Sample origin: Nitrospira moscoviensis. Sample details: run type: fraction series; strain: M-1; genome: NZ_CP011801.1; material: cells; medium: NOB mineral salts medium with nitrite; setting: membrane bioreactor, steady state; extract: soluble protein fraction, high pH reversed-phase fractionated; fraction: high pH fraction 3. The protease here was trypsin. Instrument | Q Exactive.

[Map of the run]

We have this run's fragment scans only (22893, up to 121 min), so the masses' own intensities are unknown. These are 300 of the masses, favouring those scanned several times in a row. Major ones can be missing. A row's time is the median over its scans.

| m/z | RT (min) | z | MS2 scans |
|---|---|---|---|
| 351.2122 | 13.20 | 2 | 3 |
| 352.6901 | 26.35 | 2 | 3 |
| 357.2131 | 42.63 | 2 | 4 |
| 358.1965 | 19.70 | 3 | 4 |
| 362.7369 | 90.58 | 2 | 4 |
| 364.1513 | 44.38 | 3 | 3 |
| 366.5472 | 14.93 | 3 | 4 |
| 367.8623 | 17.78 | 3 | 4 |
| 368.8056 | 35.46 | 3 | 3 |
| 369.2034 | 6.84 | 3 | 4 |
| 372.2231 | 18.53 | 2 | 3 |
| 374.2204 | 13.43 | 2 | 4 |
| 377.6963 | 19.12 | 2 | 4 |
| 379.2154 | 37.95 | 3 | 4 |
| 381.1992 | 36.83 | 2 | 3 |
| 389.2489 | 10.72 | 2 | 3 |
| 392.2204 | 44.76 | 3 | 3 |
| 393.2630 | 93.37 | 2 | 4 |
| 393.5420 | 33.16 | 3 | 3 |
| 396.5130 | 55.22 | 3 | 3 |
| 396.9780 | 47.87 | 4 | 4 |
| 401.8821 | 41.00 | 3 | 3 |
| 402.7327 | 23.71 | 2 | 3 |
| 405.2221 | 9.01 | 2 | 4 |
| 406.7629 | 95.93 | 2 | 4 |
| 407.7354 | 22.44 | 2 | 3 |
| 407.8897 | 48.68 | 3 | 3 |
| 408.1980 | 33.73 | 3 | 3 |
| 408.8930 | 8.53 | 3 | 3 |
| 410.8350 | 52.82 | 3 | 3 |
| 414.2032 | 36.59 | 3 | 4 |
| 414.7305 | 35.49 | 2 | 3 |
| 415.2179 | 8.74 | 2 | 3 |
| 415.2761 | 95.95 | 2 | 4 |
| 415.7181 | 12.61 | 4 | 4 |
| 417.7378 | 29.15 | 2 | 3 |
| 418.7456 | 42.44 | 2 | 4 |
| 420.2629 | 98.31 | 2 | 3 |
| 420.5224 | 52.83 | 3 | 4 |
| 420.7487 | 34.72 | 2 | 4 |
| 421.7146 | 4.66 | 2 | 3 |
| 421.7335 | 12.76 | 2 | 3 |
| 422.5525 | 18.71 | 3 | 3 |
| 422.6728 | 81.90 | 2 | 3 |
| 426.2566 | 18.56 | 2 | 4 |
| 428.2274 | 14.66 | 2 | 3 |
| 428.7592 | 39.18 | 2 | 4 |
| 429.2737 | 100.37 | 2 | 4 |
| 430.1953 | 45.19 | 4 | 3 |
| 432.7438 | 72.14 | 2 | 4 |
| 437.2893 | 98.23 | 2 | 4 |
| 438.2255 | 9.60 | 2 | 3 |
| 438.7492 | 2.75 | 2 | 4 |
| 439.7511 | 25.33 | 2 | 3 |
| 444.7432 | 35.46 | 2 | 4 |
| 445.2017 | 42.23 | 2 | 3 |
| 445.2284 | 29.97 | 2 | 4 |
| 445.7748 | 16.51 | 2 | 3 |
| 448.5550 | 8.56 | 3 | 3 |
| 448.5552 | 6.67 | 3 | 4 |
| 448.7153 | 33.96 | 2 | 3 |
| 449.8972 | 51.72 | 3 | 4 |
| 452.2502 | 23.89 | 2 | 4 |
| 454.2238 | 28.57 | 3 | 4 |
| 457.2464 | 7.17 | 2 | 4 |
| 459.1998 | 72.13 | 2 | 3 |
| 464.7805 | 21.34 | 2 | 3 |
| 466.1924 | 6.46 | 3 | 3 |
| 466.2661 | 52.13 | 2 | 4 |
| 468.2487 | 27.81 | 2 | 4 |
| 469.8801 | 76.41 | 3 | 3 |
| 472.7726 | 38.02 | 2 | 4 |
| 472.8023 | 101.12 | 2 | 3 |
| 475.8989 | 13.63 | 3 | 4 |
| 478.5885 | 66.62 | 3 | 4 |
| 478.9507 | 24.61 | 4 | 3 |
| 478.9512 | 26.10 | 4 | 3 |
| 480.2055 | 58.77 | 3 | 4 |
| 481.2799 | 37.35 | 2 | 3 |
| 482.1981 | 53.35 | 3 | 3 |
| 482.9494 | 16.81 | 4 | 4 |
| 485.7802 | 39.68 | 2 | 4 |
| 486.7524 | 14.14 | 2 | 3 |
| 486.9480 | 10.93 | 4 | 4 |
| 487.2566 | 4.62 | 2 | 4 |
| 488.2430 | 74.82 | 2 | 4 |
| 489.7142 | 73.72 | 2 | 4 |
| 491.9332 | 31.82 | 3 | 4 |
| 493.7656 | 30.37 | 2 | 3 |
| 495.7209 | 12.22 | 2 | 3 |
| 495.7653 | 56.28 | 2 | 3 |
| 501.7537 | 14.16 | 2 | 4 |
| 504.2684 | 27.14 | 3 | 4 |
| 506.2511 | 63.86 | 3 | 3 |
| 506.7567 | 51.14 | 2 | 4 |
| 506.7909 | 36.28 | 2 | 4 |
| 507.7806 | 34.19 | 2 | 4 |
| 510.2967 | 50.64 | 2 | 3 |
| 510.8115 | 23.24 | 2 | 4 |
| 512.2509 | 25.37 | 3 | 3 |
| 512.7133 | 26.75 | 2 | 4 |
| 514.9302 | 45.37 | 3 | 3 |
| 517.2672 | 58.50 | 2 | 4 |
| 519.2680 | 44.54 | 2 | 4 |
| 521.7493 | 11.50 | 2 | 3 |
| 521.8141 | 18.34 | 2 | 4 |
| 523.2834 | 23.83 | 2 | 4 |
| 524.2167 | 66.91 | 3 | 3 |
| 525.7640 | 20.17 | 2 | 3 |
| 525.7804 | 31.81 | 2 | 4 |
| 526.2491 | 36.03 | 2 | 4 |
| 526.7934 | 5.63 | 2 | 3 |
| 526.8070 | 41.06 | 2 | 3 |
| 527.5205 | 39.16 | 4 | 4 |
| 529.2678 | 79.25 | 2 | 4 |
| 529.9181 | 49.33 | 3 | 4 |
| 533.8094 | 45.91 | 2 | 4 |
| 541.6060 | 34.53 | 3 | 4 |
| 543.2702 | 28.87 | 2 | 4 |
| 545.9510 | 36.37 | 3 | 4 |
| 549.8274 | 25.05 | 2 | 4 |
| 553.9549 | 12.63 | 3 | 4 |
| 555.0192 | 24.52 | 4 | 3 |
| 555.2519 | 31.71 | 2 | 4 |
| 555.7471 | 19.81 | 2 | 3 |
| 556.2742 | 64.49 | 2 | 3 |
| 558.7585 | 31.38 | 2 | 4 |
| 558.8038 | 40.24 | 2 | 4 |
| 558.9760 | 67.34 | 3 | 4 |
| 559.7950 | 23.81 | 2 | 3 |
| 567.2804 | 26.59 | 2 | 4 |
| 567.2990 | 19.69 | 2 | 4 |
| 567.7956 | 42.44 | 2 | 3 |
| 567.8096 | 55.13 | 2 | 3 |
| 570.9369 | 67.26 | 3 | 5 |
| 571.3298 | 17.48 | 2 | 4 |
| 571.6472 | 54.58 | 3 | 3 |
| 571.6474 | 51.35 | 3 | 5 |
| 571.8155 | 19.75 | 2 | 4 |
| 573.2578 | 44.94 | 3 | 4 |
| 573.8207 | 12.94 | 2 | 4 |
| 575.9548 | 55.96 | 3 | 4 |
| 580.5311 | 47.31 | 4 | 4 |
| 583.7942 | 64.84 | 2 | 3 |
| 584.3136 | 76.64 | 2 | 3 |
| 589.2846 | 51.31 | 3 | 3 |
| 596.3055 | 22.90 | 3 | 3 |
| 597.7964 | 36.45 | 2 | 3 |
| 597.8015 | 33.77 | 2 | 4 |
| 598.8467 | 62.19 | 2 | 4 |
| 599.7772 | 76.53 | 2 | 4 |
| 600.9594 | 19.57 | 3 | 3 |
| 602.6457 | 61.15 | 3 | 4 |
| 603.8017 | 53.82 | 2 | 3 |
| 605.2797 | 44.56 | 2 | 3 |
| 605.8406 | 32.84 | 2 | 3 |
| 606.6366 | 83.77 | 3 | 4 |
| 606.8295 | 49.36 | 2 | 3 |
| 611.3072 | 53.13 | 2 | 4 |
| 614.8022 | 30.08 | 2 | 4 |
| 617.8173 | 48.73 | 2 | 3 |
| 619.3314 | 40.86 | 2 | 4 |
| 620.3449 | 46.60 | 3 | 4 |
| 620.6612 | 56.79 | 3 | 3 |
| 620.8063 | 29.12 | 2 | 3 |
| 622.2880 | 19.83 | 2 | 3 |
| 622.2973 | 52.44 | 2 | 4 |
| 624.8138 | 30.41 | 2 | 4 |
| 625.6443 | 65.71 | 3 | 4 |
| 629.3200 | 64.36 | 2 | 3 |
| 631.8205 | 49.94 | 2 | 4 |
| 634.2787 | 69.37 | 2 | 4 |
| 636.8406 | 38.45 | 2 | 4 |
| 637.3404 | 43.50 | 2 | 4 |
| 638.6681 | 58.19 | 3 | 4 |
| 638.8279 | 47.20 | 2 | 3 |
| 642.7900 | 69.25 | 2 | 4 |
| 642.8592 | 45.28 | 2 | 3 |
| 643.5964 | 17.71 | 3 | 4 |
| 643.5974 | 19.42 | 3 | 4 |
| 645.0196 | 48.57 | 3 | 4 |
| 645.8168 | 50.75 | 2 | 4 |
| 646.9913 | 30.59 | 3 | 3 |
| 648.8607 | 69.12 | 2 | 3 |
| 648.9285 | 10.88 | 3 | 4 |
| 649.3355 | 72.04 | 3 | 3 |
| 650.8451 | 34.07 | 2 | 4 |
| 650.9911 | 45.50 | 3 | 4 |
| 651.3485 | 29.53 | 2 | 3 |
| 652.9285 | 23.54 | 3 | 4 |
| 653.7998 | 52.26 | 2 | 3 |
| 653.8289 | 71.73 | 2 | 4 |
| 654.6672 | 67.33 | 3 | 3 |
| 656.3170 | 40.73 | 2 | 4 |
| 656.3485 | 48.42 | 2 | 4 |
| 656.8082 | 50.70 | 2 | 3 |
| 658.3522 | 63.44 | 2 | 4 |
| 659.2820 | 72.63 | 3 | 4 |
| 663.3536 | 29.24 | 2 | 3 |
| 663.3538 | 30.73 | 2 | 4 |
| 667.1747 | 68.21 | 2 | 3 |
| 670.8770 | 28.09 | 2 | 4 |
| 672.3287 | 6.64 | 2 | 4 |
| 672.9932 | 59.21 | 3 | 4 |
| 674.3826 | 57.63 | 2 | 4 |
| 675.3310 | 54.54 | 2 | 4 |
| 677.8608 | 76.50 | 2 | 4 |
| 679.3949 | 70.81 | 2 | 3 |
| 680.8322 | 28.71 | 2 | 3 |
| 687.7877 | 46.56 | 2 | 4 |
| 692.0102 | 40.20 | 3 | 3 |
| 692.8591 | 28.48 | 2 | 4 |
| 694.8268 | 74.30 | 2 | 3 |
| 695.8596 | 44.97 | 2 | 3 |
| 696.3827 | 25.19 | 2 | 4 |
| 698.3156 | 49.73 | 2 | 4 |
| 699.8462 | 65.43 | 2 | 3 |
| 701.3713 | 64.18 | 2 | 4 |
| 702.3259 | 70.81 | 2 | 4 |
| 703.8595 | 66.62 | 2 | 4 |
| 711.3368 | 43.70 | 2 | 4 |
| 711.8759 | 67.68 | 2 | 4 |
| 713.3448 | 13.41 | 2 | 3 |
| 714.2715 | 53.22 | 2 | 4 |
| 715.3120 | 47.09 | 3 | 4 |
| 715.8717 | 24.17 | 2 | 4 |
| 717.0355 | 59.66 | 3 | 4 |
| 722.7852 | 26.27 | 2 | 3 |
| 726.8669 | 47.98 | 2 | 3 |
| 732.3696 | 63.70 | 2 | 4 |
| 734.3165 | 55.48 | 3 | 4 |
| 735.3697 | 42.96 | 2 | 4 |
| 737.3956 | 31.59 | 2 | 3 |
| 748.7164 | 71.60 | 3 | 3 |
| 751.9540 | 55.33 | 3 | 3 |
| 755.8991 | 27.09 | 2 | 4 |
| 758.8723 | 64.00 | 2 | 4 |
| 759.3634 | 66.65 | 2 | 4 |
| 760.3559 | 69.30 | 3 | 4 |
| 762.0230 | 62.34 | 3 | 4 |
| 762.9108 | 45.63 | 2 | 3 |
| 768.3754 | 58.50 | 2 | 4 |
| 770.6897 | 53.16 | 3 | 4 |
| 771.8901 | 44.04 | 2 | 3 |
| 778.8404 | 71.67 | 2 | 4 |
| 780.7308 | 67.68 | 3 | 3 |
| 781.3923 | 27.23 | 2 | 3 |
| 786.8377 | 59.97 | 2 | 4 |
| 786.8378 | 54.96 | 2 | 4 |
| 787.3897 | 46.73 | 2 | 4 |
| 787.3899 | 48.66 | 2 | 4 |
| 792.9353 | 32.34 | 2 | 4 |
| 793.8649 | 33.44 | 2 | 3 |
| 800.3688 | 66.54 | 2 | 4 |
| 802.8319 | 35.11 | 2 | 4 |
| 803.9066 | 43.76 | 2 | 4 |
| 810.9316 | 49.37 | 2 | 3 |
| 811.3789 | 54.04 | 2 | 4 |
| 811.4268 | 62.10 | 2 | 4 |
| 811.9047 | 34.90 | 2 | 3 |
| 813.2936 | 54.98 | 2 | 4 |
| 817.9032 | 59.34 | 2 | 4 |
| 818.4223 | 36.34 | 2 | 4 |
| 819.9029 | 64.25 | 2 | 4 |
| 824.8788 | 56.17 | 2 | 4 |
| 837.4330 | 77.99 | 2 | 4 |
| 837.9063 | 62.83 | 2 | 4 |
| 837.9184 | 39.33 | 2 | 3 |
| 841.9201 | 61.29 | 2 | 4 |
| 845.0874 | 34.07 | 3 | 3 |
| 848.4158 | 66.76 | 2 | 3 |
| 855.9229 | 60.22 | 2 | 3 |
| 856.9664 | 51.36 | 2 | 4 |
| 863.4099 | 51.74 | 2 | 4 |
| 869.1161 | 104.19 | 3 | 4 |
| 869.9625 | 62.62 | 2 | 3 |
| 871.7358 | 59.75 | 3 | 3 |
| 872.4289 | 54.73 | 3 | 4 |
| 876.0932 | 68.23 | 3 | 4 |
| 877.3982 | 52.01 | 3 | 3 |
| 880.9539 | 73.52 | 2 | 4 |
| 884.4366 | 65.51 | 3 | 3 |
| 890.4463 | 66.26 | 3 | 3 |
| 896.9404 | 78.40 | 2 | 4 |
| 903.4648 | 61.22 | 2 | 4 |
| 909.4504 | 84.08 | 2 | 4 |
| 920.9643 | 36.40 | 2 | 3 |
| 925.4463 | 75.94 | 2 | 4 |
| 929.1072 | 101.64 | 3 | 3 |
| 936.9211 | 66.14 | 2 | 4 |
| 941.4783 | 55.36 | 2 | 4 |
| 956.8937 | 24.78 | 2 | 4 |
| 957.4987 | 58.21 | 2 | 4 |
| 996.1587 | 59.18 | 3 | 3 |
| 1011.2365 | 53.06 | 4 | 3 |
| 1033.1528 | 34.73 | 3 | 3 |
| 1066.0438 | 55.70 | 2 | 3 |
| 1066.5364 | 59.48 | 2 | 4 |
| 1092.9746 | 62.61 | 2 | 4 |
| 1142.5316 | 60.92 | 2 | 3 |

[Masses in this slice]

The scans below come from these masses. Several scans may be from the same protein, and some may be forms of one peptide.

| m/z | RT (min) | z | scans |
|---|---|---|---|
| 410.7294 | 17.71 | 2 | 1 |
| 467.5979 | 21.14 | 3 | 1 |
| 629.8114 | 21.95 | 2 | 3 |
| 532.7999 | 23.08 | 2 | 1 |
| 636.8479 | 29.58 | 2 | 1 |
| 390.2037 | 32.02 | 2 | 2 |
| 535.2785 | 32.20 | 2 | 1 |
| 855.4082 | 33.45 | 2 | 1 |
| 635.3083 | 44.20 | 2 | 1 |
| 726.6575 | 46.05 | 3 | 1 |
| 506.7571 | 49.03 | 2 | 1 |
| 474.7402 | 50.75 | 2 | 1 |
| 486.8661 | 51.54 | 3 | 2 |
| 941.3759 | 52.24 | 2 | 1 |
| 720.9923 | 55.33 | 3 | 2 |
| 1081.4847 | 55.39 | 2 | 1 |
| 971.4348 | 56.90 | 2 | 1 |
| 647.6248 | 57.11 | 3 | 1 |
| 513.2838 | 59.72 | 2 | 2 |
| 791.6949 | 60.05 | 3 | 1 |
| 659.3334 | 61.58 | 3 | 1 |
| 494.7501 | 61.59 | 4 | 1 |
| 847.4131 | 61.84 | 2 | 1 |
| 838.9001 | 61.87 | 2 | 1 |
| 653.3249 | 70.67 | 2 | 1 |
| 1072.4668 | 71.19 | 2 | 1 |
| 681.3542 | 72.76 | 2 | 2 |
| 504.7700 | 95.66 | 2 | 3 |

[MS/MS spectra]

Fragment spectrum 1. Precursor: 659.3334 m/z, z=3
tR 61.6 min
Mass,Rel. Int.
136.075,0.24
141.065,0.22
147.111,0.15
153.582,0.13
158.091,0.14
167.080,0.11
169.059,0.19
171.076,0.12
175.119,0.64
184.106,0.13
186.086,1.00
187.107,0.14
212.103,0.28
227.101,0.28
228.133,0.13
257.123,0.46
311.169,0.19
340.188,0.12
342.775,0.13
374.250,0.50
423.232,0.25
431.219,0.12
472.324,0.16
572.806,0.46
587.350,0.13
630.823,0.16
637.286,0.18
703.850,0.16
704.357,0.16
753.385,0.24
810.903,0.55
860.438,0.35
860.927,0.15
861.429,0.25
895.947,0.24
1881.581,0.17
Proposed peptide: ANAVDVFDLADRAEDAKR [0.90]
From: Radical SAM core domain-containing protein (NITMOv2_1729, A0A0K2GBA0)
Assignments: {"y1": 175.119, "y3": 374.250, "y7²⁺": 423.232, "y10²⁺": 572.806, "y12²⁺": 703.850, "y13²⁺": 753.385, "y14²⁺": 810.903, "y15²⁺": 860.438, "y16²⁺": 895.947, "b2": 186.086, "b3": 257.123, "b2-NH3": 169.059, "a2": 158.091, "y12²⁺ M+1": 704.357}

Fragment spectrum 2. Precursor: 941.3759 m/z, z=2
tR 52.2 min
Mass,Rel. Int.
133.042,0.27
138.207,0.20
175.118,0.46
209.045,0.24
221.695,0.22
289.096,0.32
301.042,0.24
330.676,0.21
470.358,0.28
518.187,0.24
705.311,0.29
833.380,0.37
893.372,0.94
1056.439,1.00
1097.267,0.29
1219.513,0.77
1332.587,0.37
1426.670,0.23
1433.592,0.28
Proposed peptide: AGC(+57.02)C(+57.02)TLYYGMESANER [0.90]
From: Radical SAM core domain-containing protein (NITMOv2_1729, A0A0K2GBA0)
Assignments: {"y1": 175.118, "y6": 705.311, "y8": 893.372, "y9": 1056.439, "y10": 1219.513, "y11": 1332.587, "b3": 289.096, "Imm-C(cam)": 133.042}

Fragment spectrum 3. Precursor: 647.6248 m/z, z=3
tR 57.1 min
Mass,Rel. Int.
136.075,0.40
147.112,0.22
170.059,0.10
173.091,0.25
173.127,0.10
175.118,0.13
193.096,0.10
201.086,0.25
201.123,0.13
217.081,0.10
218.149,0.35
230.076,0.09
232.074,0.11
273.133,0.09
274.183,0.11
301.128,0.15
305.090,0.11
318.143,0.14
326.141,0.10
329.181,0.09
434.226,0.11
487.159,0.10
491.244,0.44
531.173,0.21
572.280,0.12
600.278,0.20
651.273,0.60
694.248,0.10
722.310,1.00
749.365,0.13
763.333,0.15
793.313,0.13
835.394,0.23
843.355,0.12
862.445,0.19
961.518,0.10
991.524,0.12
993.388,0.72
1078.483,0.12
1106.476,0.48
Proposed peptide: AEVYHYDDLLAC(+57.02)GSEAK [0.99]
From: Ribosome-binding ATPase YchF (ychF, A0A0K2G823)
Assignments: {"y1": 147.112, "y2": 218.149, "y4": 434.226, "y5": 491.244, "y6": 651.273, "y6²⁺": 326.141, "y7": 722.310, "y8": 835.394, "b2": 201.086, "b5": 600.278, "b6": 763.333, "b8": 993.388, "b9": 1106.476, "y2-NH3": 201.123, "y3-H2O": 329.181, "a2": 173.091, "a5": 572.280, "a9": 1078.483, "internal SE": 217.081, "internal AC(+57.02)": 232.074, "internal YH-CO": 273.133, "internal YH": 301.128, "internal C(+57.02)GS": 305.090, "Imm-Y": 136.075}

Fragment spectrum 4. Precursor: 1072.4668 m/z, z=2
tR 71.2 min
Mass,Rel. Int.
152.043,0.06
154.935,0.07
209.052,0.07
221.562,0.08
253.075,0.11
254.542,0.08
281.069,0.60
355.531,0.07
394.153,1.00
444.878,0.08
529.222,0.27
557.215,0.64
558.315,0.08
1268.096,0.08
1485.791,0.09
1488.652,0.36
Proposed peptide: C(+39.99)HLYVPDADASQMDVNPTK [0.40]
From: Metallo-beta-lactamase domain-containing protein (NITMOv2_1319, A0A0K2GAX6), if the peptide is right
Assignments: {"y14": 1488.652, "b2": 281.069, "b3": 394.153, "b4": 557.215, "a2": 253.075, "a4": 529.222}

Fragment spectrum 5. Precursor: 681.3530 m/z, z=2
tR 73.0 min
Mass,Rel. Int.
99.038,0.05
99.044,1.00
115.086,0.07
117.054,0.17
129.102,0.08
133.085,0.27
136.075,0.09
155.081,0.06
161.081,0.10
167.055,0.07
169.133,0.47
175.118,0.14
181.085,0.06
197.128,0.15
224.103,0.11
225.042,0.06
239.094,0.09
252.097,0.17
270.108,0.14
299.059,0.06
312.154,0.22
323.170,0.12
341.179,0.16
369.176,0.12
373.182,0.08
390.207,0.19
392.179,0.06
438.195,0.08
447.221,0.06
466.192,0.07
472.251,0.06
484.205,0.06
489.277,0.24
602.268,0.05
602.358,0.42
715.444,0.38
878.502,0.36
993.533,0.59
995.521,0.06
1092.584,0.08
Proposed peptide: N(+0.98)GPVDYIIVTNR [0.98]
From: Metallo-beta-lactamase domain-containing protein (NITMOv2_1319, A0A0K2GAX6)
Assignments: {"y1": 175.118, "y3": 390.207, "y4": 489.277, "y5": 602.358, "y6": 715.444, "y7": 878.502, "y8": 993.533, "b3": 270.108, "b4": 369.176, "b5": 484.205, "y3-NH3": 373.182, "y4-NH3": 472.251, "b3-H2O": 252.097, "b5-H2O": 466.192, "a4": 341.179, "internal GP": 155.081, "internal PV-CO": 169.133, "internal PV": 197.128, "internal PVD": 312.154, "internal DYI": 392.179, "Imm-Y": 136.075}

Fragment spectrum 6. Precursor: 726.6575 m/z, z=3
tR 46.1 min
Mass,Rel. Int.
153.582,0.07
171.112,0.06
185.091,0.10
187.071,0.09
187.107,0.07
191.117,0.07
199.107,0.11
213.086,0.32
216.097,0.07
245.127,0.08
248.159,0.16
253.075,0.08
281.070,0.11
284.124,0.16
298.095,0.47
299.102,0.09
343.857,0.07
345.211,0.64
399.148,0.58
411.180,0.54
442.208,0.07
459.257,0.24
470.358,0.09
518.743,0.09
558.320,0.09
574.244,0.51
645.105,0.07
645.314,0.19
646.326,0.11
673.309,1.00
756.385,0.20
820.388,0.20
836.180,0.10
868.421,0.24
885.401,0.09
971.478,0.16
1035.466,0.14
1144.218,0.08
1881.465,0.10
Proposed peptide: C(+57.02)HLYVPDADASQM(+15.99)DVNPTK picked at isotope +1 [0.99]
From: Metallo-beta-lactamase domain-containing protein (NITMOv2_1319, A0A0K2GAX6)
Assignments: {"y2": 248.159, "y3": 345.211, "y4": 459.257, "y5": 558.320, "y7": 820.388, "y9": 1035.466, "b2": 298.095, "b3": 411.180, "b4": 574.244, "b5": 673.309, "b7": 885.401, "y7-CH4SO": 756.385, "y9-CH4SO": 971.478, "a5": 645.314, "internal PT-CO": 171.112, "internal PD-CO": 185.091, "internal DA": 187.071, "internal PT": 199.107, "internal PD": 213.086, "internal SQ": 216.097, "internal PDA": 284.124, "internal PDAD": 399.148}

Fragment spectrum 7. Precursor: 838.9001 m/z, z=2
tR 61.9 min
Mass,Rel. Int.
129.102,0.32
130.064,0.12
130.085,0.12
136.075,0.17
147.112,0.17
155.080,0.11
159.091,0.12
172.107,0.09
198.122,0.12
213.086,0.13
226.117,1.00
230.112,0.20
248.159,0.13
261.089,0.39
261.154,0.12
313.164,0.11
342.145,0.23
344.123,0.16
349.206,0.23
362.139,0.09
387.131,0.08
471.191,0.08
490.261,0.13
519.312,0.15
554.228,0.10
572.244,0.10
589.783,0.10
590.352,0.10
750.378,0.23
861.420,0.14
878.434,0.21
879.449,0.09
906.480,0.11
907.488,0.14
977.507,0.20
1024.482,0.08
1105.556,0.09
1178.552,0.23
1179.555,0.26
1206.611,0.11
Proposed peptide: (-17.03)-QVMETQVQC(+57.02)AGLTTK [0.99]
From: CBS domain-containing protein (NITMOv2_3859, A0A0K2GH30)
Assignments: {"y1": 147.112, "y2": 248.159, "y3": 349.206, "y5": 519.312, "y6": 590.352, "y7": 750.378, "y8": 878.434, "y9": 977.507, "y10": 1105.556, "y11": 1206.611, "b3": 342.145, "b4": 471.191, "b5": 572.244, "y1-H2O": 129.102, "y1-NH3": 130.085, "y8-NH3": 861.420, "b5-H2O": 554.228, "internal MET": 362.139}

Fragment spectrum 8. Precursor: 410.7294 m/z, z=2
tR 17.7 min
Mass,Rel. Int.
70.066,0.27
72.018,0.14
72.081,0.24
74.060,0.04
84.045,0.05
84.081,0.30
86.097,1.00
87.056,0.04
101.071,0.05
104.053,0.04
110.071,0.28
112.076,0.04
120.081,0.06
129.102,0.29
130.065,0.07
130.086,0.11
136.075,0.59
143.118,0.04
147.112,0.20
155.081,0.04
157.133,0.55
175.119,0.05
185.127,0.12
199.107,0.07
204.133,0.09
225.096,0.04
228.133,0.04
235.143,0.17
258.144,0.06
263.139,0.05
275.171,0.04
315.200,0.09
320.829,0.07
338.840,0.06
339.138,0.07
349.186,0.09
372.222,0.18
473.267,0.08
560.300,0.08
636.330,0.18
Proposed peptide: ALYTGPAK [0.99]
From: Citrate synthase (prpC, A0A0K2G6L4)
Assignments: {"y1": 147.112, "y3": 315.200, "y4": 372.222, "y5": 473.267, "y6": 636.330, "b2": 185.127, "y1-H2O": 129.102, "y1-NH3": 130.086, "y5-H2O²⁺": 228.133, "a2": 157.133, "internal GP": 155.081, "Imm-P": 70.066, "Imm-T": 74.060, "Imm-K-NH3": 84.081, "Imm-L/I": 86.097, "Imm-Y": 136.075}

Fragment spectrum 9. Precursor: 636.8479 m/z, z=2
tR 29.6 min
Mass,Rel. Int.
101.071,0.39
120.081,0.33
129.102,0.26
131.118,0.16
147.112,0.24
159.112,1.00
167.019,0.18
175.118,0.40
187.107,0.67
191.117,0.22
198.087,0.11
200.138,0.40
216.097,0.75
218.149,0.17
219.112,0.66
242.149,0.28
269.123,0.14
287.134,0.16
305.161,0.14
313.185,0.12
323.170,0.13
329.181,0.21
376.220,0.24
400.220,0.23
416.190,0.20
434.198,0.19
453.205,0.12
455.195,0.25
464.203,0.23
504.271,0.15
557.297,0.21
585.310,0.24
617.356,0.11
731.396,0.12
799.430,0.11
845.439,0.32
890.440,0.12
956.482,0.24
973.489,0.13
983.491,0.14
Proposed peptide: SVIQNNLQSAAK [0.99]
From: Radical SAM core domain-containing protein (NITMOv2_1729, A0A0K2GBA0)
Assignments: {"y1": 147.112, "y2": 218.149, "y4": 376.220, "y5": 504.271, "y6": 617.356, "y7": 731.396, "y8": 845.439, "y9": 973.489, "b2": 187.107, "y1-H2O": 129.102, "y2-H2O": 200.138, "y9-NH3": 956.482, "a2": 159.112, "internal QSA-H2O": 269.123, "internal QSA": 287.134, "internal LQS": 329.181, "Imm-Q": 101.071}

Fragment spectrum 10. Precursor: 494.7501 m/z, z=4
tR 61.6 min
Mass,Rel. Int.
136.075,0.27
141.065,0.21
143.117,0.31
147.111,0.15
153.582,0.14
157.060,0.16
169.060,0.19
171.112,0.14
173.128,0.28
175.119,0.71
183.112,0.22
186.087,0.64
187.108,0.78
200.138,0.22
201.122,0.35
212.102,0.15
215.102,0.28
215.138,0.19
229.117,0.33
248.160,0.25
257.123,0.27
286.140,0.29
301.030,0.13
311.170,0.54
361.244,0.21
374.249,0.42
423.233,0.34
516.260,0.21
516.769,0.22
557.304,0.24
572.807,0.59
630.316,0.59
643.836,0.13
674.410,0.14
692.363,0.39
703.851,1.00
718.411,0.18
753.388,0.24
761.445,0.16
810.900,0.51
Same neutral mass as scan 1, in a different charge state and at about the same time. Shared peaks include scan 1's b3, y1, y3, y7²⁺, y10²⁺, y12²⁺, y13²⁺ and y14²⁺.
Proposed peptide: ANAVDVFDLADRAEDAKR [0.99]
From: Radical SAM core domain-containing protein (NITMOv2_1729, A0A0K2GBA0)
Assignments: {"y1": 175.119, "y3": 374.249, "y7²⁺": 423.233, "y9²⁺": 516.260, "y10²⁺": 572.807, "y11²⁺": 630.316, "y12²⁺": 703.851, "y13²⁺": 753.388, "y14²⁺": 810.900, "b2": 186.087, "b3": 257.123, "b2-NH3": 169.060, "internal AV-CO": 143.117, "internal AV": 171.112, "internal VD-CO": 187.108, "internal AK": 200.138, "internal DL-CO": 201.122, "internal VD": 215.102, "internal DL": 229.117, "internal AVD": 286.140}

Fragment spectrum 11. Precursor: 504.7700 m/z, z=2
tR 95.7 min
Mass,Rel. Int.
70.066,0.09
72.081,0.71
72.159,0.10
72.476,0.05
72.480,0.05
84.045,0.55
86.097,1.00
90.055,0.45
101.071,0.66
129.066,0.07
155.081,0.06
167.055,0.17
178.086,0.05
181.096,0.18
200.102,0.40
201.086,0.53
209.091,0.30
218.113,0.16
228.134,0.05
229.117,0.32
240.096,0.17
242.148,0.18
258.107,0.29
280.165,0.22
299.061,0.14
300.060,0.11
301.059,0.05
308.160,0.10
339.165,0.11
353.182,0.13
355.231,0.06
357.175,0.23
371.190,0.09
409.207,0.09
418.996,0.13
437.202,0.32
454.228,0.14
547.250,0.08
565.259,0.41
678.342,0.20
Proposed peptide: (-17.03)-QPVEQLLQA [0.99]
From: Metallo-beta-lactamase domain-containing protein (NITMOv2_1319, A0A0K2GAX6)
Assignments: {"y1": 90.055, "y2": 218.113, "b2": 209.091, "b3": 308.160, "b4": 437.202, "b5": 565.259, "b6": 678.342, "y2-H2O": 200.102, "y2-NH3": 201.086, "b5-H2O": 547.250, "a1": 84.045, "a2": 181.096, "a3": 280.165, "a4": 409.207, "internal VE": 229.117, "internal EQ-H2O": 240.096, "internal QL": 242.148, "internal EQ": 258.107, "internal VEQ-H2O": 339.165, "internal EQL-H2O": 353.182, "internal QLL": 355.231, "internal VEQ": 357.175, "internal EQL": 371.190, "internal PVEQ": 454.228, "Imm-P": 70.066, "Imm-V": 72.081, "Imm-L/I": 86.097, "Imm-Q": 101.071}

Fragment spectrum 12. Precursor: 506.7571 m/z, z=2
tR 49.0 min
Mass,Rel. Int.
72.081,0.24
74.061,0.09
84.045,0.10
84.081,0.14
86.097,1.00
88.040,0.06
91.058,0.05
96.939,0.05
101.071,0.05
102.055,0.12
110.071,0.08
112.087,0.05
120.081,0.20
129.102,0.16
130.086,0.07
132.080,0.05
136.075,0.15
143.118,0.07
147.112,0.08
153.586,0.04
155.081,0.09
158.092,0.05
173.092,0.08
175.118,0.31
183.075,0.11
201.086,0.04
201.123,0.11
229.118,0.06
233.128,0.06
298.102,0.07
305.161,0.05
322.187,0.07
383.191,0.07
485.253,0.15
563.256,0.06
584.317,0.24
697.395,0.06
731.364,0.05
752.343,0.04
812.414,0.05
Proposed peptide: EADIVYFR [0.99]
From: Ribosome-binding ATPase YchF (ychF, A0A0K2G823)
Assignments: {"y1": 175.118, "y2": 322.187, "y3": 485.253, "y4": 584.317, "y5": 697.395, "y6": 812.414, "b2": 201.086, "y1-NH3": 158.092, "y2-NH3": 305.161, "b2-H2O": 183.075, "b3-H2O": 298.102, "a1": 102.055, "a2": 173.092, "internal DI-CO": 201.123, "internal DI": 229.118, "Imm-V": 72.081, "Imm-E-H2O": 84.045, "Imm-L/I": 86.097, "Imm-D": 88.040, "Imm-R-NH3": 112.087, "Imm-F": 120.081, "Imm-Y": 136.075}

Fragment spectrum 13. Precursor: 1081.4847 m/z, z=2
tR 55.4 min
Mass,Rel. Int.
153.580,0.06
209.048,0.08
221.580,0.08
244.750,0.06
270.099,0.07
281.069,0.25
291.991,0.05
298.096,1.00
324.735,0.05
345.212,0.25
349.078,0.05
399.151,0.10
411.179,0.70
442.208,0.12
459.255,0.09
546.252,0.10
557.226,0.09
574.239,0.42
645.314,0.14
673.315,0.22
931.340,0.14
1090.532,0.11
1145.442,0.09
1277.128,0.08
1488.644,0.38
Proposed peptide: C(+57.02)HLYVPDADASQMDVNPTK picked at isotope +1 [0.90]
From: Metallo-beta-lactamase domain-containing protein (NITMOv2_1319, A0A0K2GAX6)
Assignments: {"y3": 345.212, "y4": 459.255, "y10": 1090.532, "b2": 298.096, "b3": 411.179, "b4": 574.239, "b5": 673.315, "b13": 1488.644, "a2": 270.099, "a4": 546.252, "a5": 645.314, "internal PDAD": 399.151}

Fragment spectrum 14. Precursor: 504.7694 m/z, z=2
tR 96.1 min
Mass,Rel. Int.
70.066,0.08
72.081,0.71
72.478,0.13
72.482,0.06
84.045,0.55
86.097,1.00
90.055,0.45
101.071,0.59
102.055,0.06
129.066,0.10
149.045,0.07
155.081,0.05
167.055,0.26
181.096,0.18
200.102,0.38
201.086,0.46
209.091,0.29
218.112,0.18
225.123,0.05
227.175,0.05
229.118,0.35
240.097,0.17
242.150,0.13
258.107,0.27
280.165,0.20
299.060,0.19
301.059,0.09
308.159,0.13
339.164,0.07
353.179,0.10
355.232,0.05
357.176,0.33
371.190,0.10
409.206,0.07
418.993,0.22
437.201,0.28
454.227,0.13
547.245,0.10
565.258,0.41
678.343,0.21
Same precursor as scan 11 and at about the same time. Recurring here: scan 11's b2, b3, b4, b5, b6, y1 and y2.
Proposed peptide: (-17.03)-QPVEQLLQA [0.99]
From: Metallo-beta-lactamase domain-containing protein (NITMOv2_1319, A0A0K2GAX6)
Assignments: {"y1": 90.055, "y2": 218.112, "b2": 209.091, "b3": 308.159, "b4": 437.201, "b5": 565.258, "b6": 678.343, "y2-H2O": 200.102, "y2-NH3": 201.086, "b5-H2O": 547.245, "a1": 84.045, "a2": 181.096, "a3": 280.165, "a4": 409.206, "internal LL": 227.175, "internal VE": 229.118, "internal EQ-H2O": 240.097, "internal QL": 242.150, "internal EQ": 258.107, "internal VEQ-H2O": 339.164, "internal EQL-H2O": 353.179, "internal QLL": 355.232, "internal VEQ": 357.176, "internal EQL": 371.190, "internal PVEQ": 454.227, "Imm-P": 70.066, "Imm-V": 72.081, "Imm-L/I": 86.097, "Imm-Q": 101.071, "Imm-E": 102.055}

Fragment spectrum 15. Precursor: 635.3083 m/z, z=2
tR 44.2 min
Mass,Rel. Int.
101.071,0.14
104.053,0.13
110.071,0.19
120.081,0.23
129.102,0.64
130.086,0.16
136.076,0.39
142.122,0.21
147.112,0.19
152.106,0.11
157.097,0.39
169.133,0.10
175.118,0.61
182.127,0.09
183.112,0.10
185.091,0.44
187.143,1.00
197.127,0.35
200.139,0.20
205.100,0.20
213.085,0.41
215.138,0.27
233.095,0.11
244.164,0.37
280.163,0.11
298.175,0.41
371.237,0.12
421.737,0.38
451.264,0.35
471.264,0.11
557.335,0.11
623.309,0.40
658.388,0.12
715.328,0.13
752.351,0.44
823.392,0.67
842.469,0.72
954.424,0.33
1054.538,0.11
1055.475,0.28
Proposed peptide: LTTMAEGDIYR [0.99]
From: Putative Helicase (C-terminal) (NITMOv2_2415, A0A0K2GCZ6)
Assignments: {"y1": 175.118, "y3": 451.264, "y5": 623.309, "y6": 752.351, "y7": 823.392, "y8": 954.424, "y9": 1055.475, "b2": 215.138, "b2-H2O": 197.127, "b3-H2O": 298.175, "a2": 187.143, "internal TM-CO": 205.100, "internal TM": 233.095, "Imm-M": 104.053, "Imm-Y": 136.076}
Likely co-fragmented peptide: TLPDPSTSVPVR, charge 2, m/z 634.84; its peaks: y3 371.237, y5 557.335, y6 658.388, y8 842.469

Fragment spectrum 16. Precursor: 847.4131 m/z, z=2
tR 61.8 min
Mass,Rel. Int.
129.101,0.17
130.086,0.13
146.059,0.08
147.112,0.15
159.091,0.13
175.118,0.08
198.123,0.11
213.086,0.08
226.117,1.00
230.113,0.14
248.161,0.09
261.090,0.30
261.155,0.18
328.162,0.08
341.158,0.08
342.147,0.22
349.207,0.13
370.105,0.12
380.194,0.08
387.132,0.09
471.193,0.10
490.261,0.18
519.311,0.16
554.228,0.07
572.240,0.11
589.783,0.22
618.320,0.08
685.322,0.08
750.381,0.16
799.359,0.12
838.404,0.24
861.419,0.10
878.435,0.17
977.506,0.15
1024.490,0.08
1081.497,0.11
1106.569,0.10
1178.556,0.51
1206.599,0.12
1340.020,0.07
Relative to scan 7, this peptide measures about 17.03 Da heavier. Recurring here: that scan's y1, y2, y3, y5, y7, y8, y9 and y11.
Proposed peptide: QVMETQVQC(+57.02)AGLTTK [0.99]
From: CBS domain-containing protein (NITMOv2_3859, A0A0K2GH30)
Assignments: {"y1": 147.112, "y2": 248.161, "y3": 349.207, "y5": 519.311, "y7": 750.381, "y8": 878.435, "y9": 977.506, "y11": 1206.599, "y1-H2O": 129.101, "y1-NH3": 130.086, "y8-NH3": 861.419, "b3-H2O": 341.158, "b3-NH3": 342.147, "b4-NH3": 471.193, "b5-NH3": 572.240, "b7-NH3": 799.359, "p-H2O²⁺": 838.404}

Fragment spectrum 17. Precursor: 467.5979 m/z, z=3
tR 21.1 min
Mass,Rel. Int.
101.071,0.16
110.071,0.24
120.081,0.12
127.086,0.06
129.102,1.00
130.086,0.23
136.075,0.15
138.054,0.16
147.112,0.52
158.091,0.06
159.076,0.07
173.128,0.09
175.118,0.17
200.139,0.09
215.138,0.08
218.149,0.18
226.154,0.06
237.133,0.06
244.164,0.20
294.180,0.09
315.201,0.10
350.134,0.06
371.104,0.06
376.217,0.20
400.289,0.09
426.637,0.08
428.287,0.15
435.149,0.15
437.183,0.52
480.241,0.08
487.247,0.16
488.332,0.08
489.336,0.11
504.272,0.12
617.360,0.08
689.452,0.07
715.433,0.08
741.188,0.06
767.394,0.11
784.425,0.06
Relative to scan 9, this peptide measures about 128.09 Da heavier. The peaks in common include scan 9's y1, y2, y4, y5 and y6. Moved by the same mass: that scan's b2 to 315.201 (b3 here).
Proposed peptide: KSVIQNNLQSAAK [0.99]
From: Radical SAM core domain-containing protein (NITMOv2_1729, A0A0K2GBA0)
Assignments: {"y1": 147.112, "y2": 218.149, "y4": 376.217, "y5": 504.272, "y6": 617.360, "b3": 315.201, "b4": 428.287, "b7": 784.425, "y1-H2O": 129.102, "y1-NH3": 130.086, "y2-H2O": 200.139, "y5-NH3": 487.247, "b7-NH3": 767.394, "a4": 400.289, "Imm-Q": 101.071}

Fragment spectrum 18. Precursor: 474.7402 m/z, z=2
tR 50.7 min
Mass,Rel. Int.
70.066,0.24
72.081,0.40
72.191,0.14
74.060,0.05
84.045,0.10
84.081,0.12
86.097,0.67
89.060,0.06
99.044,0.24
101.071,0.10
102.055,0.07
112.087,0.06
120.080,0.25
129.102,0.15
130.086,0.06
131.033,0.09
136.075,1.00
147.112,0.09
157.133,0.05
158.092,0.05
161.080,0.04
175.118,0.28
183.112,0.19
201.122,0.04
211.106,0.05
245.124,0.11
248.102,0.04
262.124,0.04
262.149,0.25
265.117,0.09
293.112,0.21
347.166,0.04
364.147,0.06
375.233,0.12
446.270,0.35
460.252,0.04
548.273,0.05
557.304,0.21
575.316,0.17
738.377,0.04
Proposed peptide: (-17.03)-QVYEAISR [0.99]
From: S23 ribosomal protein (NITMOv2_3511, A0A0K2GG34)
Assignments: {"y1": 175.118, "y2": 262.149, "y3": 375.233, "y4": 446.270, "y5": 575.316, "y6": 738.377, "b2": 211.106, "y1-NH3": 158.092, "y2-NH3": 245.124, "y5-H2O": 557.304, "a1": 84.045, "a2": 183.112, "internal IS": 201.122, "internal YE-CO": 265.117, "internal YE": 293.112, "internal YEA": 364.147, "Imm-V": 72.081, "Imm-L/I": 86.097, "Imm-Q": 101.071, "Imm-E": 102.055, "Imm-R-NH3": 112.087, "Imm-Y": 136.075}

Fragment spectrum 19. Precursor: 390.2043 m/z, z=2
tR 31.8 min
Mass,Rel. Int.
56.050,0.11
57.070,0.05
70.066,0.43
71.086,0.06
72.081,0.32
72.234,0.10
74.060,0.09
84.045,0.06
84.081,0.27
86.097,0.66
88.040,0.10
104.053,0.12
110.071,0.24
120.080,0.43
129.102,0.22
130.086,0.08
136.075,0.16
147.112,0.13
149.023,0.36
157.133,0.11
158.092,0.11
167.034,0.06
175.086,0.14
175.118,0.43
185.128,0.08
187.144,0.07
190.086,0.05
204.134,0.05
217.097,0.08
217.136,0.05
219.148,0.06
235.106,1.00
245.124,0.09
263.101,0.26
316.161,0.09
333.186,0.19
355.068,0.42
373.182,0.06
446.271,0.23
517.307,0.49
Proposed peptide: DFALASR [0.98]
From: Putative Helicase (C-terminal) (NITMOv2_2415, A0A0K2GCZ6)
Assignments: {"y1": 175.118, "y3": 333.186, "y4": 446.271, "y5": 517.307, "b2": 263.101, "y1-NH3": 158.092, "y2-NH3": 245.124, "y3-NH3": 316.161, "a1": 88.040, "a2": 235.106, "internal AL-CO": 157.133, "internal AL": 185.128, "Imm-L/I": 86.097, "Imm-F": 120.080}

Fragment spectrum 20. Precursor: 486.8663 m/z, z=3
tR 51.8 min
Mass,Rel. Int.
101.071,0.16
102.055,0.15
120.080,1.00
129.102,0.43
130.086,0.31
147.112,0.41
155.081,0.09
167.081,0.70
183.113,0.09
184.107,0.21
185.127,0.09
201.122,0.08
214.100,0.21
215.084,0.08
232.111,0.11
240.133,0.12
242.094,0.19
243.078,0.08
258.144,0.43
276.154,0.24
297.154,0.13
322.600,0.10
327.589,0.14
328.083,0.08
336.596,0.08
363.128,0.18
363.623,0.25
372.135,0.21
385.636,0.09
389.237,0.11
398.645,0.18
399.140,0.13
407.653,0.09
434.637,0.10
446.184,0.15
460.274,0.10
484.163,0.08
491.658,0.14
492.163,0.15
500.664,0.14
Proposed peptide: unassigned

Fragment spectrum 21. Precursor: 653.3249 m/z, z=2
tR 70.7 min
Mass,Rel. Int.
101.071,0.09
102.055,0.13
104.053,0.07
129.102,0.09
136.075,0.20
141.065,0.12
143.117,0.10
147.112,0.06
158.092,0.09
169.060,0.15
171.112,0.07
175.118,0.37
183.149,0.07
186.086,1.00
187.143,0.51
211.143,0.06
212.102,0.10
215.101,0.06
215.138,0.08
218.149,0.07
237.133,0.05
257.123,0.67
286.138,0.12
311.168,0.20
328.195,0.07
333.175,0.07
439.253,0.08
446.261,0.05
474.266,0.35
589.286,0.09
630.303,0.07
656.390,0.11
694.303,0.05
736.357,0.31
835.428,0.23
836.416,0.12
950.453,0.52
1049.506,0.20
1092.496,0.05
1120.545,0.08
Against scan 10, this peptide measures about 670.34 Da lighter. The peaks in common include that scan's b2, b3 and y1.
Proposed peptide: ANAVDVFDLADR [0.99]
From: Radical SAM core domain-containing protein (NITMOv2_1729, A0A0K2GBA0)
Assignments: {"y1": 175.118, "y4": 474.266, "y5": 589.286, "y6": 736.357, "y7": 835.428, "y8": 950.453, "y9": 1049.506, "y10": 1120.545, "b2": 186.086, "b3": 257.123, "b2-NH3": 169.060, "a2": 158.092, "internal AV-CO": 143.117, "internal AV": 171.112, "internal VD": 215.101, "internal AVD": 286.138}

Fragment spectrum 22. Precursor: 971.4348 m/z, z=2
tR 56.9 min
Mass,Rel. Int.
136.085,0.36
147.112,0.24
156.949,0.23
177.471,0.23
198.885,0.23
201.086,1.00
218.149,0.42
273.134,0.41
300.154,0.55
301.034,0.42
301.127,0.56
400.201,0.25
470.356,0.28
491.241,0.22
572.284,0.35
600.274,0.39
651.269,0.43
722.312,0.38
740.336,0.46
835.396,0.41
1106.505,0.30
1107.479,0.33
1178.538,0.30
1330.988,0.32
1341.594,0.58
Proposed peptide: AEVYHYDDLLAC(+57.02)GSEAK picked at isotope +1 [0.99]
From: Ribosome-binding ATPase YchF (ychF, A0A0K2G823)
Assignments: {"y1": 147.112, "y2": 218.149, "y5": 491.241, "y6": 651.269, "y7": 722.312, "y8": 835.396, "y11": 1178.538, "y12": 1341.594, "b2": 201.086, "b3": 300.154, "b5": 600.274, "internal YH-CO": 273.134, "internal YH": 301.127}

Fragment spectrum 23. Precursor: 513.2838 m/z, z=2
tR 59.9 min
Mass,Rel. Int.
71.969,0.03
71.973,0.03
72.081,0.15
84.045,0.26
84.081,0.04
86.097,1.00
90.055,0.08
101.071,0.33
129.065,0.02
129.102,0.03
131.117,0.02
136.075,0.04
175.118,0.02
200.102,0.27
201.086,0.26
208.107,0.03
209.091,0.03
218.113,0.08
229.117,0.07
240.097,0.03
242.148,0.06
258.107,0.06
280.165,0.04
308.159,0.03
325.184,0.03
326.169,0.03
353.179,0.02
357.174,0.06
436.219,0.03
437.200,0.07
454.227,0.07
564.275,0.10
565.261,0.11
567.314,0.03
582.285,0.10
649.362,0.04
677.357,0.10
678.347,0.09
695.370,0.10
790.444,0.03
Against scan 11, the neutral mass is about 17.03 Da heavier. The peaks in common include that scan's y1 and y2. Shifted by that mass: that scan's b3 to 325.184, b4 to 454.227, b5 to 582.285, b6 to 695.370.
Proposed peptide: QPVEQLLQA [0.99]
From: Metallo-beta-lactamase domain-containing protein (NITMOv2_1319, A0A0K2GAX6)
Assignments: {"y1": 90.055, "y2": 218.113, "b3": 325.184, "b4": 454.227, "b5": 582.285, "b6": 695.370, "y2-H2O": 200.102, "y2-NH3": 201.086, "b2-H2O": 208.107, "b2-NH3": 209.091, "b3-NH3": 308.159, "b4-H2O": 436.219, "b4-NH3": 437.200, "b5-H2O": 564.275, "b5-NH3": 565.261, "b6-H2O": 677.357, "b6-NH3": 678.347, "b7-H2O": 790.444, "a1": 101.071, "internal VE": 229.117, "internal EQ-H2O": 240.097, "internal QL": 242.148, "internal EQ": 258.107, "internal PVE": 326.169, "internal VEQ": 357.174, "internal PVEQL": 567.314, "Imm-V": 72.081, "Imm-E-H2O": 84.045, "Imm-L/I": 86.097}

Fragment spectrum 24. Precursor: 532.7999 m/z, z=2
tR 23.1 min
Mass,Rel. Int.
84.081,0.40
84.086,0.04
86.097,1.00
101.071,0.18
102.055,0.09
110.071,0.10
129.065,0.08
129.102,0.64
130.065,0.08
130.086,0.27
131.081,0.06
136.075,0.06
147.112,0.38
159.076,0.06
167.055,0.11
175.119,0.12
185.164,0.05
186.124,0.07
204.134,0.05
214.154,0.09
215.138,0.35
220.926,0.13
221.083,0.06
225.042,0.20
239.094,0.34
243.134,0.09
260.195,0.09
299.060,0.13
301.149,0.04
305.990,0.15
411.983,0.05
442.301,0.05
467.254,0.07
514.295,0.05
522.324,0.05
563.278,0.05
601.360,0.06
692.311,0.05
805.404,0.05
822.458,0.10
Proposed peptide: LEGKDYVIK [0.99]
From: Ribosome-binding ATPase YchF (ychF, A0A0K2G823)
Assignments: {"y1": 147.112, "y2": 260.195, "y4": 522.324, "b2": 243.134, "b7": 805.404, "y1-H2O": 129.102, "y1-NH3": 130.086, "y8-H2O²⁺": 467.254, "a2": 215.138, "internal GK": 186.124, "internal GKD": 301.149, "Imm-K-NH3": 84.081, "Imm-L/I": 86.097, "Imm-E": 102.055, "Imm-Y": 136.075}

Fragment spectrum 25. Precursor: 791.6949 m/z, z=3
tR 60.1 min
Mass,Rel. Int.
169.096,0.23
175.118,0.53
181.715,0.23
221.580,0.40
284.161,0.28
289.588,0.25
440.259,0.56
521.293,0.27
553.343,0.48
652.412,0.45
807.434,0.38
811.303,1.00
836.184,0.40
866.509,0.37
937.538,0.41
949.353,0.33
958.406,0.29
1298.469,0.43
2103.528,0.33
Proposed peptide: RAC(+57.02)DEAMDSFDHADVVLPPAR picked at isotope +1 [0.90]
From: Putative Helicase (C-terminal) (NITMOv2_2415, A0A0K2GCZ6)
Assignments: {"y1": 175.118, "y4": 440.259, "y5": 553.343, "y6": 652.412, "y8": 866.509, "y9": 937.538, "b8": 949.353, "b11": 1298.469, "b14²⁺": 811.303, "b17-NH3²⁺": 958.406, "internal PA": 169.096}

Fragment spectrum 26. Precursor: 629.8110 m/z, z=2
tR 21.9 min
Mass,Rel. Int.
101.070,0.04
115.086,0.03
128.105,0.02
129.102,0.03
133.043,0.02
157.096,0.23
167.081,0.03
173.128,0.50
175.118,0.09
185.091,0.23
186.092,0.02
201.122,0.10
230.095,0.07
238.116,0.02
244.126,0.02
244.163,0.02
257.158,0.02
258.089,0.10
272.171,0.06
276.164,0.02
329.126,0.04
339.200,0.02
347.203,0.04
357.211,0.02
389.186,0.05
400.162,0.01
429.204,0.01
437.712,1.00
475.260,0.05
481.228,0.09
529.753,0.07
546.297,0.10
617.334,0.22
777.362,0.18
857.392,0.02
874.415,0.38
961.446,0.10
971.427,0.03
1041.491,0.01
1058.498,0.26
Proposed peptide: TVPSPC(+57.02)AAQATR [0.99]
From: Uncharacterized protein (NITMOv2_0519, A0A0K2G7Q4)
Assignments: {"y1": 175.118, "y2": 276.164, "y3": 347.203, "y4": 475.260, "y5": 546.297, "y6": 617.334, "y7": 777.362, "y7²⁺": 389.186, "y8": 874.415, "y8²⁺": 437.712, "y9": 961.446, "y9²⁺": 481.228, "y10": 1058.498, "y10²⁺": 529.753, "b2": 201.122, "y8-NH3": 857.392, "a2": 173.128, "internal PS-CO": 157.096, "internal PS-H2O": 167.081, "internal PS": 185.091, "internal PC(+57.02)-CO": 230.095, "internal PC(+57.02)": 258.089, "internal PC(+57.02)A": 329.126, "internal PC(+57.02)AA": 400.162, "Imm-Q": 101.070, "Imm-C(cam)": 133.043}

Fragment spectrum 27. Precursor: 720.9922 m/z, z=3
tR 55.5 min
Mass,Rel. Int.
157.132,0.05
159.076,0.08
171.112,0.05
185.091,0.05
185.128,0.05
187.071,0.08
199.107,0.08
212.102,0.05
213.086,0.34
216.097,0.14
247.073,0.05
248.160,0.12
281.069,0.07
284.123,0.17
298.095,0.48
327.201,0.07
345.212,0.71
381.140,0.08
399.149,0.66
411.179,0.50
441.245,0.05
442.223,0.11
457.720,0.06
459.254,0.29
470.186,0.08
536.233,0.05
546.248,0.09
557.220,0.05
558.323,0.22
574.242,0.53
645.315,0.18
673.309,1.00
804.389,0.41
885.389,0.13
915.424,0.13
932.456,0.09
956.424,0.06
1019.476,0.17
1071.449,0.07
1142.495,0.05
Proposed peptide: C(+57.02)HLYVPDADASQMDVNPTK [0.99]
From: Metallo-beta-lactamase domain-containing protein (NITMOv2_1319, A0A0K2GAX6)
Assignments: {"y2": 248.160, "y3": 345.212, "y4": 459.254, "y5": 558.323, "y7": 804.389, "y9": 1019.476, "b2": 298.095, "b3": 411.179, "b4": 574.242, "b5": 673.309, "b7": 885.389, "b8": 956.424, "b9": 1071.449, "b9²⁺": 536.233, "b10": 1142.495, "y3-H2O": 327.201, "y4-H2O": 441.245, "y4-NH3": 442.223, "y8-NH3": 915.424, "y8-H2O²⁺": 457.720, "a4": 546.248, "a5": 645.315, "internal AS": 159.076, "internal PT-CO": 171.112, "internal PD-CO": 185.091, "internal DA": 187.071, "internal PT": 199.107, "internal NP": 212.102, "internal PD": 213.086, "internal SQ": 216.097, "internal MD": 247.073, "internal PDA": 284.123, "internal PDAD": 399.149, "internal PDADA": 470.186, "internal PDADAS": 557.220}

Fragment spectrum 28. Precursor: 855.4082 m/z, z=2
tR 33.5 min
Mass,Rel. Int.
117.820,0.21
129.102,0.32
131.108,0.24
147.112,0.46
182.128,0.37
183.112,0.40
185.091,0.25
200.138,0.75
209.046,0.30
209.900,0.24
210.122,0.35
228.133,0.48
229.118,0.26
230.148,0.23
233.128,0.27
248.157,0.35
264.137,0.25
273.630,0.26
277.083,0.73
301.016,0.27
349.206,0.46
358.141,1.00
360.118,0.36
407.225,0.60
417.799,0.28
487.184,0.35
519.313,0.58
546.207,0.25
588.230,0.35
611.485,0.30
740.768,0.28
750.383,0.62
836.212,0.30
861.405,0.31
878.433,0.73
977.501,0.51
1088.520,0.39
Compared with scan 16, this peptide measures about 15.99 Da heavier. The peaks in common include that scan's y1, y2, y3, y5, y7, y8 and y9.
Proposed peptide: QVM(+15.99)ETQVQC(+57.02)AGLTTK [0.99]
From: CBS domain-containing protein (NITMOv2_3859, A0A0K2GH30)
Assignments: {"y1": 147.112, "y2": 248.157, "y3": 349.206, "y5": 519.313, "y7": 750.383, "y8": 878.433, "y9": 977.501, "b2": 228.133, "y1-H2O": 129.102, "y2-H2O": 230.148, "y8-NH3": 861.405, "b2-H2O": 210.122, "b3-NH3": 358.141, "b4-NH3": 487.184, "b5-NH3": 588.230, "a2": 200.138, "internal M(+15.99)E": 277.083}

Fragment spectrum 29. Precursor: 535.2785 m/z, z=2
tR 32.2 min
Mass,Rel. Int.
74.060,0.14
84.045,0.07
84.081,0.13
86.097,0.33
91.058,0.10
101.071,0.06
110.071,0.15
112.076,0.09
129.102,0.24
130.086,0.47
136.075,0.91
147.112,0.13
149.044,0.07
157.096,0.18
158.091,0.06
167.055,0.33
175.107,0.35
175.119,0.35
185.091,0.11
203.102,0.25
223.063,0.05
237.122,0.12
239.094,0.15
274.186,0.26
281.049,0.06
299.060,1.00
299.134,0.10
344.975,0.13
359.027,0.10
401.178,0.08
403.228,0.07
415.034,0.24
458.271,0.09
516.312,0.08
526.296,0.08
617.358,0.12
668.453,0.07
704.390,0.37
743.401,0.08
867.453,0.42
Proposed peptide: TTYSTLEVR [0.99]
From: Ribosome-binding ATPase YchF (ychF, A0A0K2G823)
Assignments: {"y1": 175.119, "y2": 274.186, "y3": 403.228, "y4": 516.312, "y5": 617.358, "y6": 704.390, "y7": 867.453, "b2": 203.102, "y1-NH3": 158.091, "b2-H2O": 185.091, "a1": 74.060, "a2": 175.107, "Imm-E-H2O": 84.045, "Imm-L/I": 86.097, "Imm-Y": 136.075}

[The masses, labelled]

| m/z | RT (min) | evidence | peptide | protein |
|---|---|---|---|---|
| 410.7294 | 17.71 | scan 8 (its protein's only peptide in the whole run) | ALYTGPAK | prpC (rests on one peptide) |
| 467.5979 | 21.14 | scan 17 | KSVIQNNLQSAAK | Radical SAM core domain-containing protein (A0A0K2GBA0) |
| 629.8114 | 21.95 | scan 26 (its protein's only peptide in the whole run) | TVPSPC(+57.02)AAQATR | Uncharacterized protein (A0A0K2G7Q4) (rests on one peptide) |
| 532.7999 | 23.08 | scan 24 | LEGKDYVIK | ychF |
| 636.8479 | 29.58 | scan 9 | SVIQNNLQSAAK | Radical SAM core domain-containing protein (A0A0K2GBA0) |
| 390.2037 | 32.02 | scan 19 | DFALASR | Putative Helicase (C-terminal) (A0A0K2GCZ6) |
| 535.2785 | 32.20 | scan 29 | TTYSTLEVR | ychF |
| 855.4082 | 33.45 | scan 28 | QVM(+15.99)ETQVQC(+57.02)AGLTTK | CBS domain-containing protein (A0A0K2GH30) |
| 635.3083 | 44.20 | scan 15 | LTTMAEGDIYR | Putative Helicase (C-terminal) (A0A0K2GCZ6) |
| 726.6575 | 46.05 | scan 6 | C(+57.02)HLYVPDADASQM(+15.99)DVNPTK picked at isotope +1 | Metallo-beta-lactamase domain-containing protein (A0A0K2GAX6) |
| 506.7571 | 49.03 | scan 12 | EADIVYFR | ychF |
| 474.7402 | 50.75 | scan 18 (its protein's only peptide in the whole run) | (-17.03)-QVYEAISR | S23 ribosomal protein (A0A0K2GG34) (rests on one peptide) |
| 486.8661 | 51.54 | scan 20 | unknown | - |
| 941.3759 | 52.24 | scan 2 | AGC(+57.02)C(+57.02)TLYYGMESANER | Radical SAM core domain-containing protein (A0A0K2GBA0) |
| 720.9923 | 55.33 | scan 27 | C(+57.02)HLYVPDADASQMDVNPTK | Metallo-beta-lactamase domain-containing protein (A0A0K2GAX6) |
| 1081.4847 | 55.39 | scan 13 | C(+57.02)HLYVPDADASQMDVNPTK picked at isotope +1 | Metallo-beta-lactamase domain-containing protein (A0A0K2GAX6) |
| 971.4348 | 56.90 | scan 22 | AEVYHYDDLLAC(+57.02)GSEAK picked at isotope +1 | ychF |
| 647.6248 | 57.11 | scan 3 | AEVYHYDDLLAC(+57.02)GSEAK | ychF |
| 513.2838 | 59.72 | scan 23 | QPVEQLLQA | Metallo-beta-lactamase domain-containing protein (A0A0K2GAX6) |
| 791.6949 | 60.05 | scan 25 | RAC(+57.02)DEAMDSFDHADVVLPPAR picked at isotope +1 | Putative Helicase (C-terminal) (A0A0K2GCZ6) |
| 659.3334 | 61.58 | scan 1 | ANAVDVFDLADRAEDAKR | Radical SAM core domain-containing protein (A0A0K2GBA0) |
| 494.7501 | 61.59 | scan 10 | ANAVDVFDLADRAEDAKR | Radical SAM core domain-containing protein (A0A0K2GBA0) |
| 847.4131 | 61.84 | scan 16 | QVMETQVQC(+57.02)AGLTTK | CBS domain-containing protein (A0A0K2GH30) |
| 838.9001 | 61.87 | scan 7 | (-17.03)-QVMETQVQC(+57.02)AGLTTK | CBS domain-containing protein (A0A0K2GH30) |
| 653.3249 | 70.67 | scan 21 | ANAVDVFDLADR | Radical SAM core domain-containing protein (A0A0K2GBA0) |
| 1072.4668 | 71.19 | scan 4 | C(+39.99)HLYVPDADASQMDVNPTK (only a guess) | Metallo-beta-lactamase domain-containing protein (A0A0K2GAX6), if the peptide is right |
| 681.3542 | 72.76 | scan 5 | N(+0.98)GPVDYIIVTNR | Metallo-beta-lactamase domain-containing protein (A0A0K2GAX6) |
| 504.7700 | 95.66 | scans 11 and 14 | (-17.03)-QPVEQLLQA | Metallo-beta-lactamase domain-containing protein (A0A0K2GAX6) |

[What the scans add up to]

- Scans 1, 2, 9, 10, 17 and 21: 5 peptides of Radical SAM core domain-containing protein (NITMOv2_1729, A0A0K2GBA0). These scans cover residues 112-129, 444-459 and 470-482 of its 650 residues.
- Scans 3, 12, 22, 24 and 29: 4 peptides of Ribosome-binding ATPase YchF (ychF, A0A0K2G823). These scans cover residues 63-71, 319-335 and 344-360 of its 363 residues.
- Scans 5, 6, 11, 13, 14, 23 and 27: 3 peptides of Metallo-beta-lactamase domain-containing protein (NITMOv2_1319, A0A0K2GAX6). These scans cover residues 52-63, 78-96 and 190-198 of its 198 residues. Scan 4 may belong here too.
- Scans 15, 19 and 25: 3 peptides of Putative Helicase (C-terminal) (NITMOv2_2415, A0A0K2GCZ6). These scans cover residues 30-50, 412-418 and 567-577 of its 619 residues.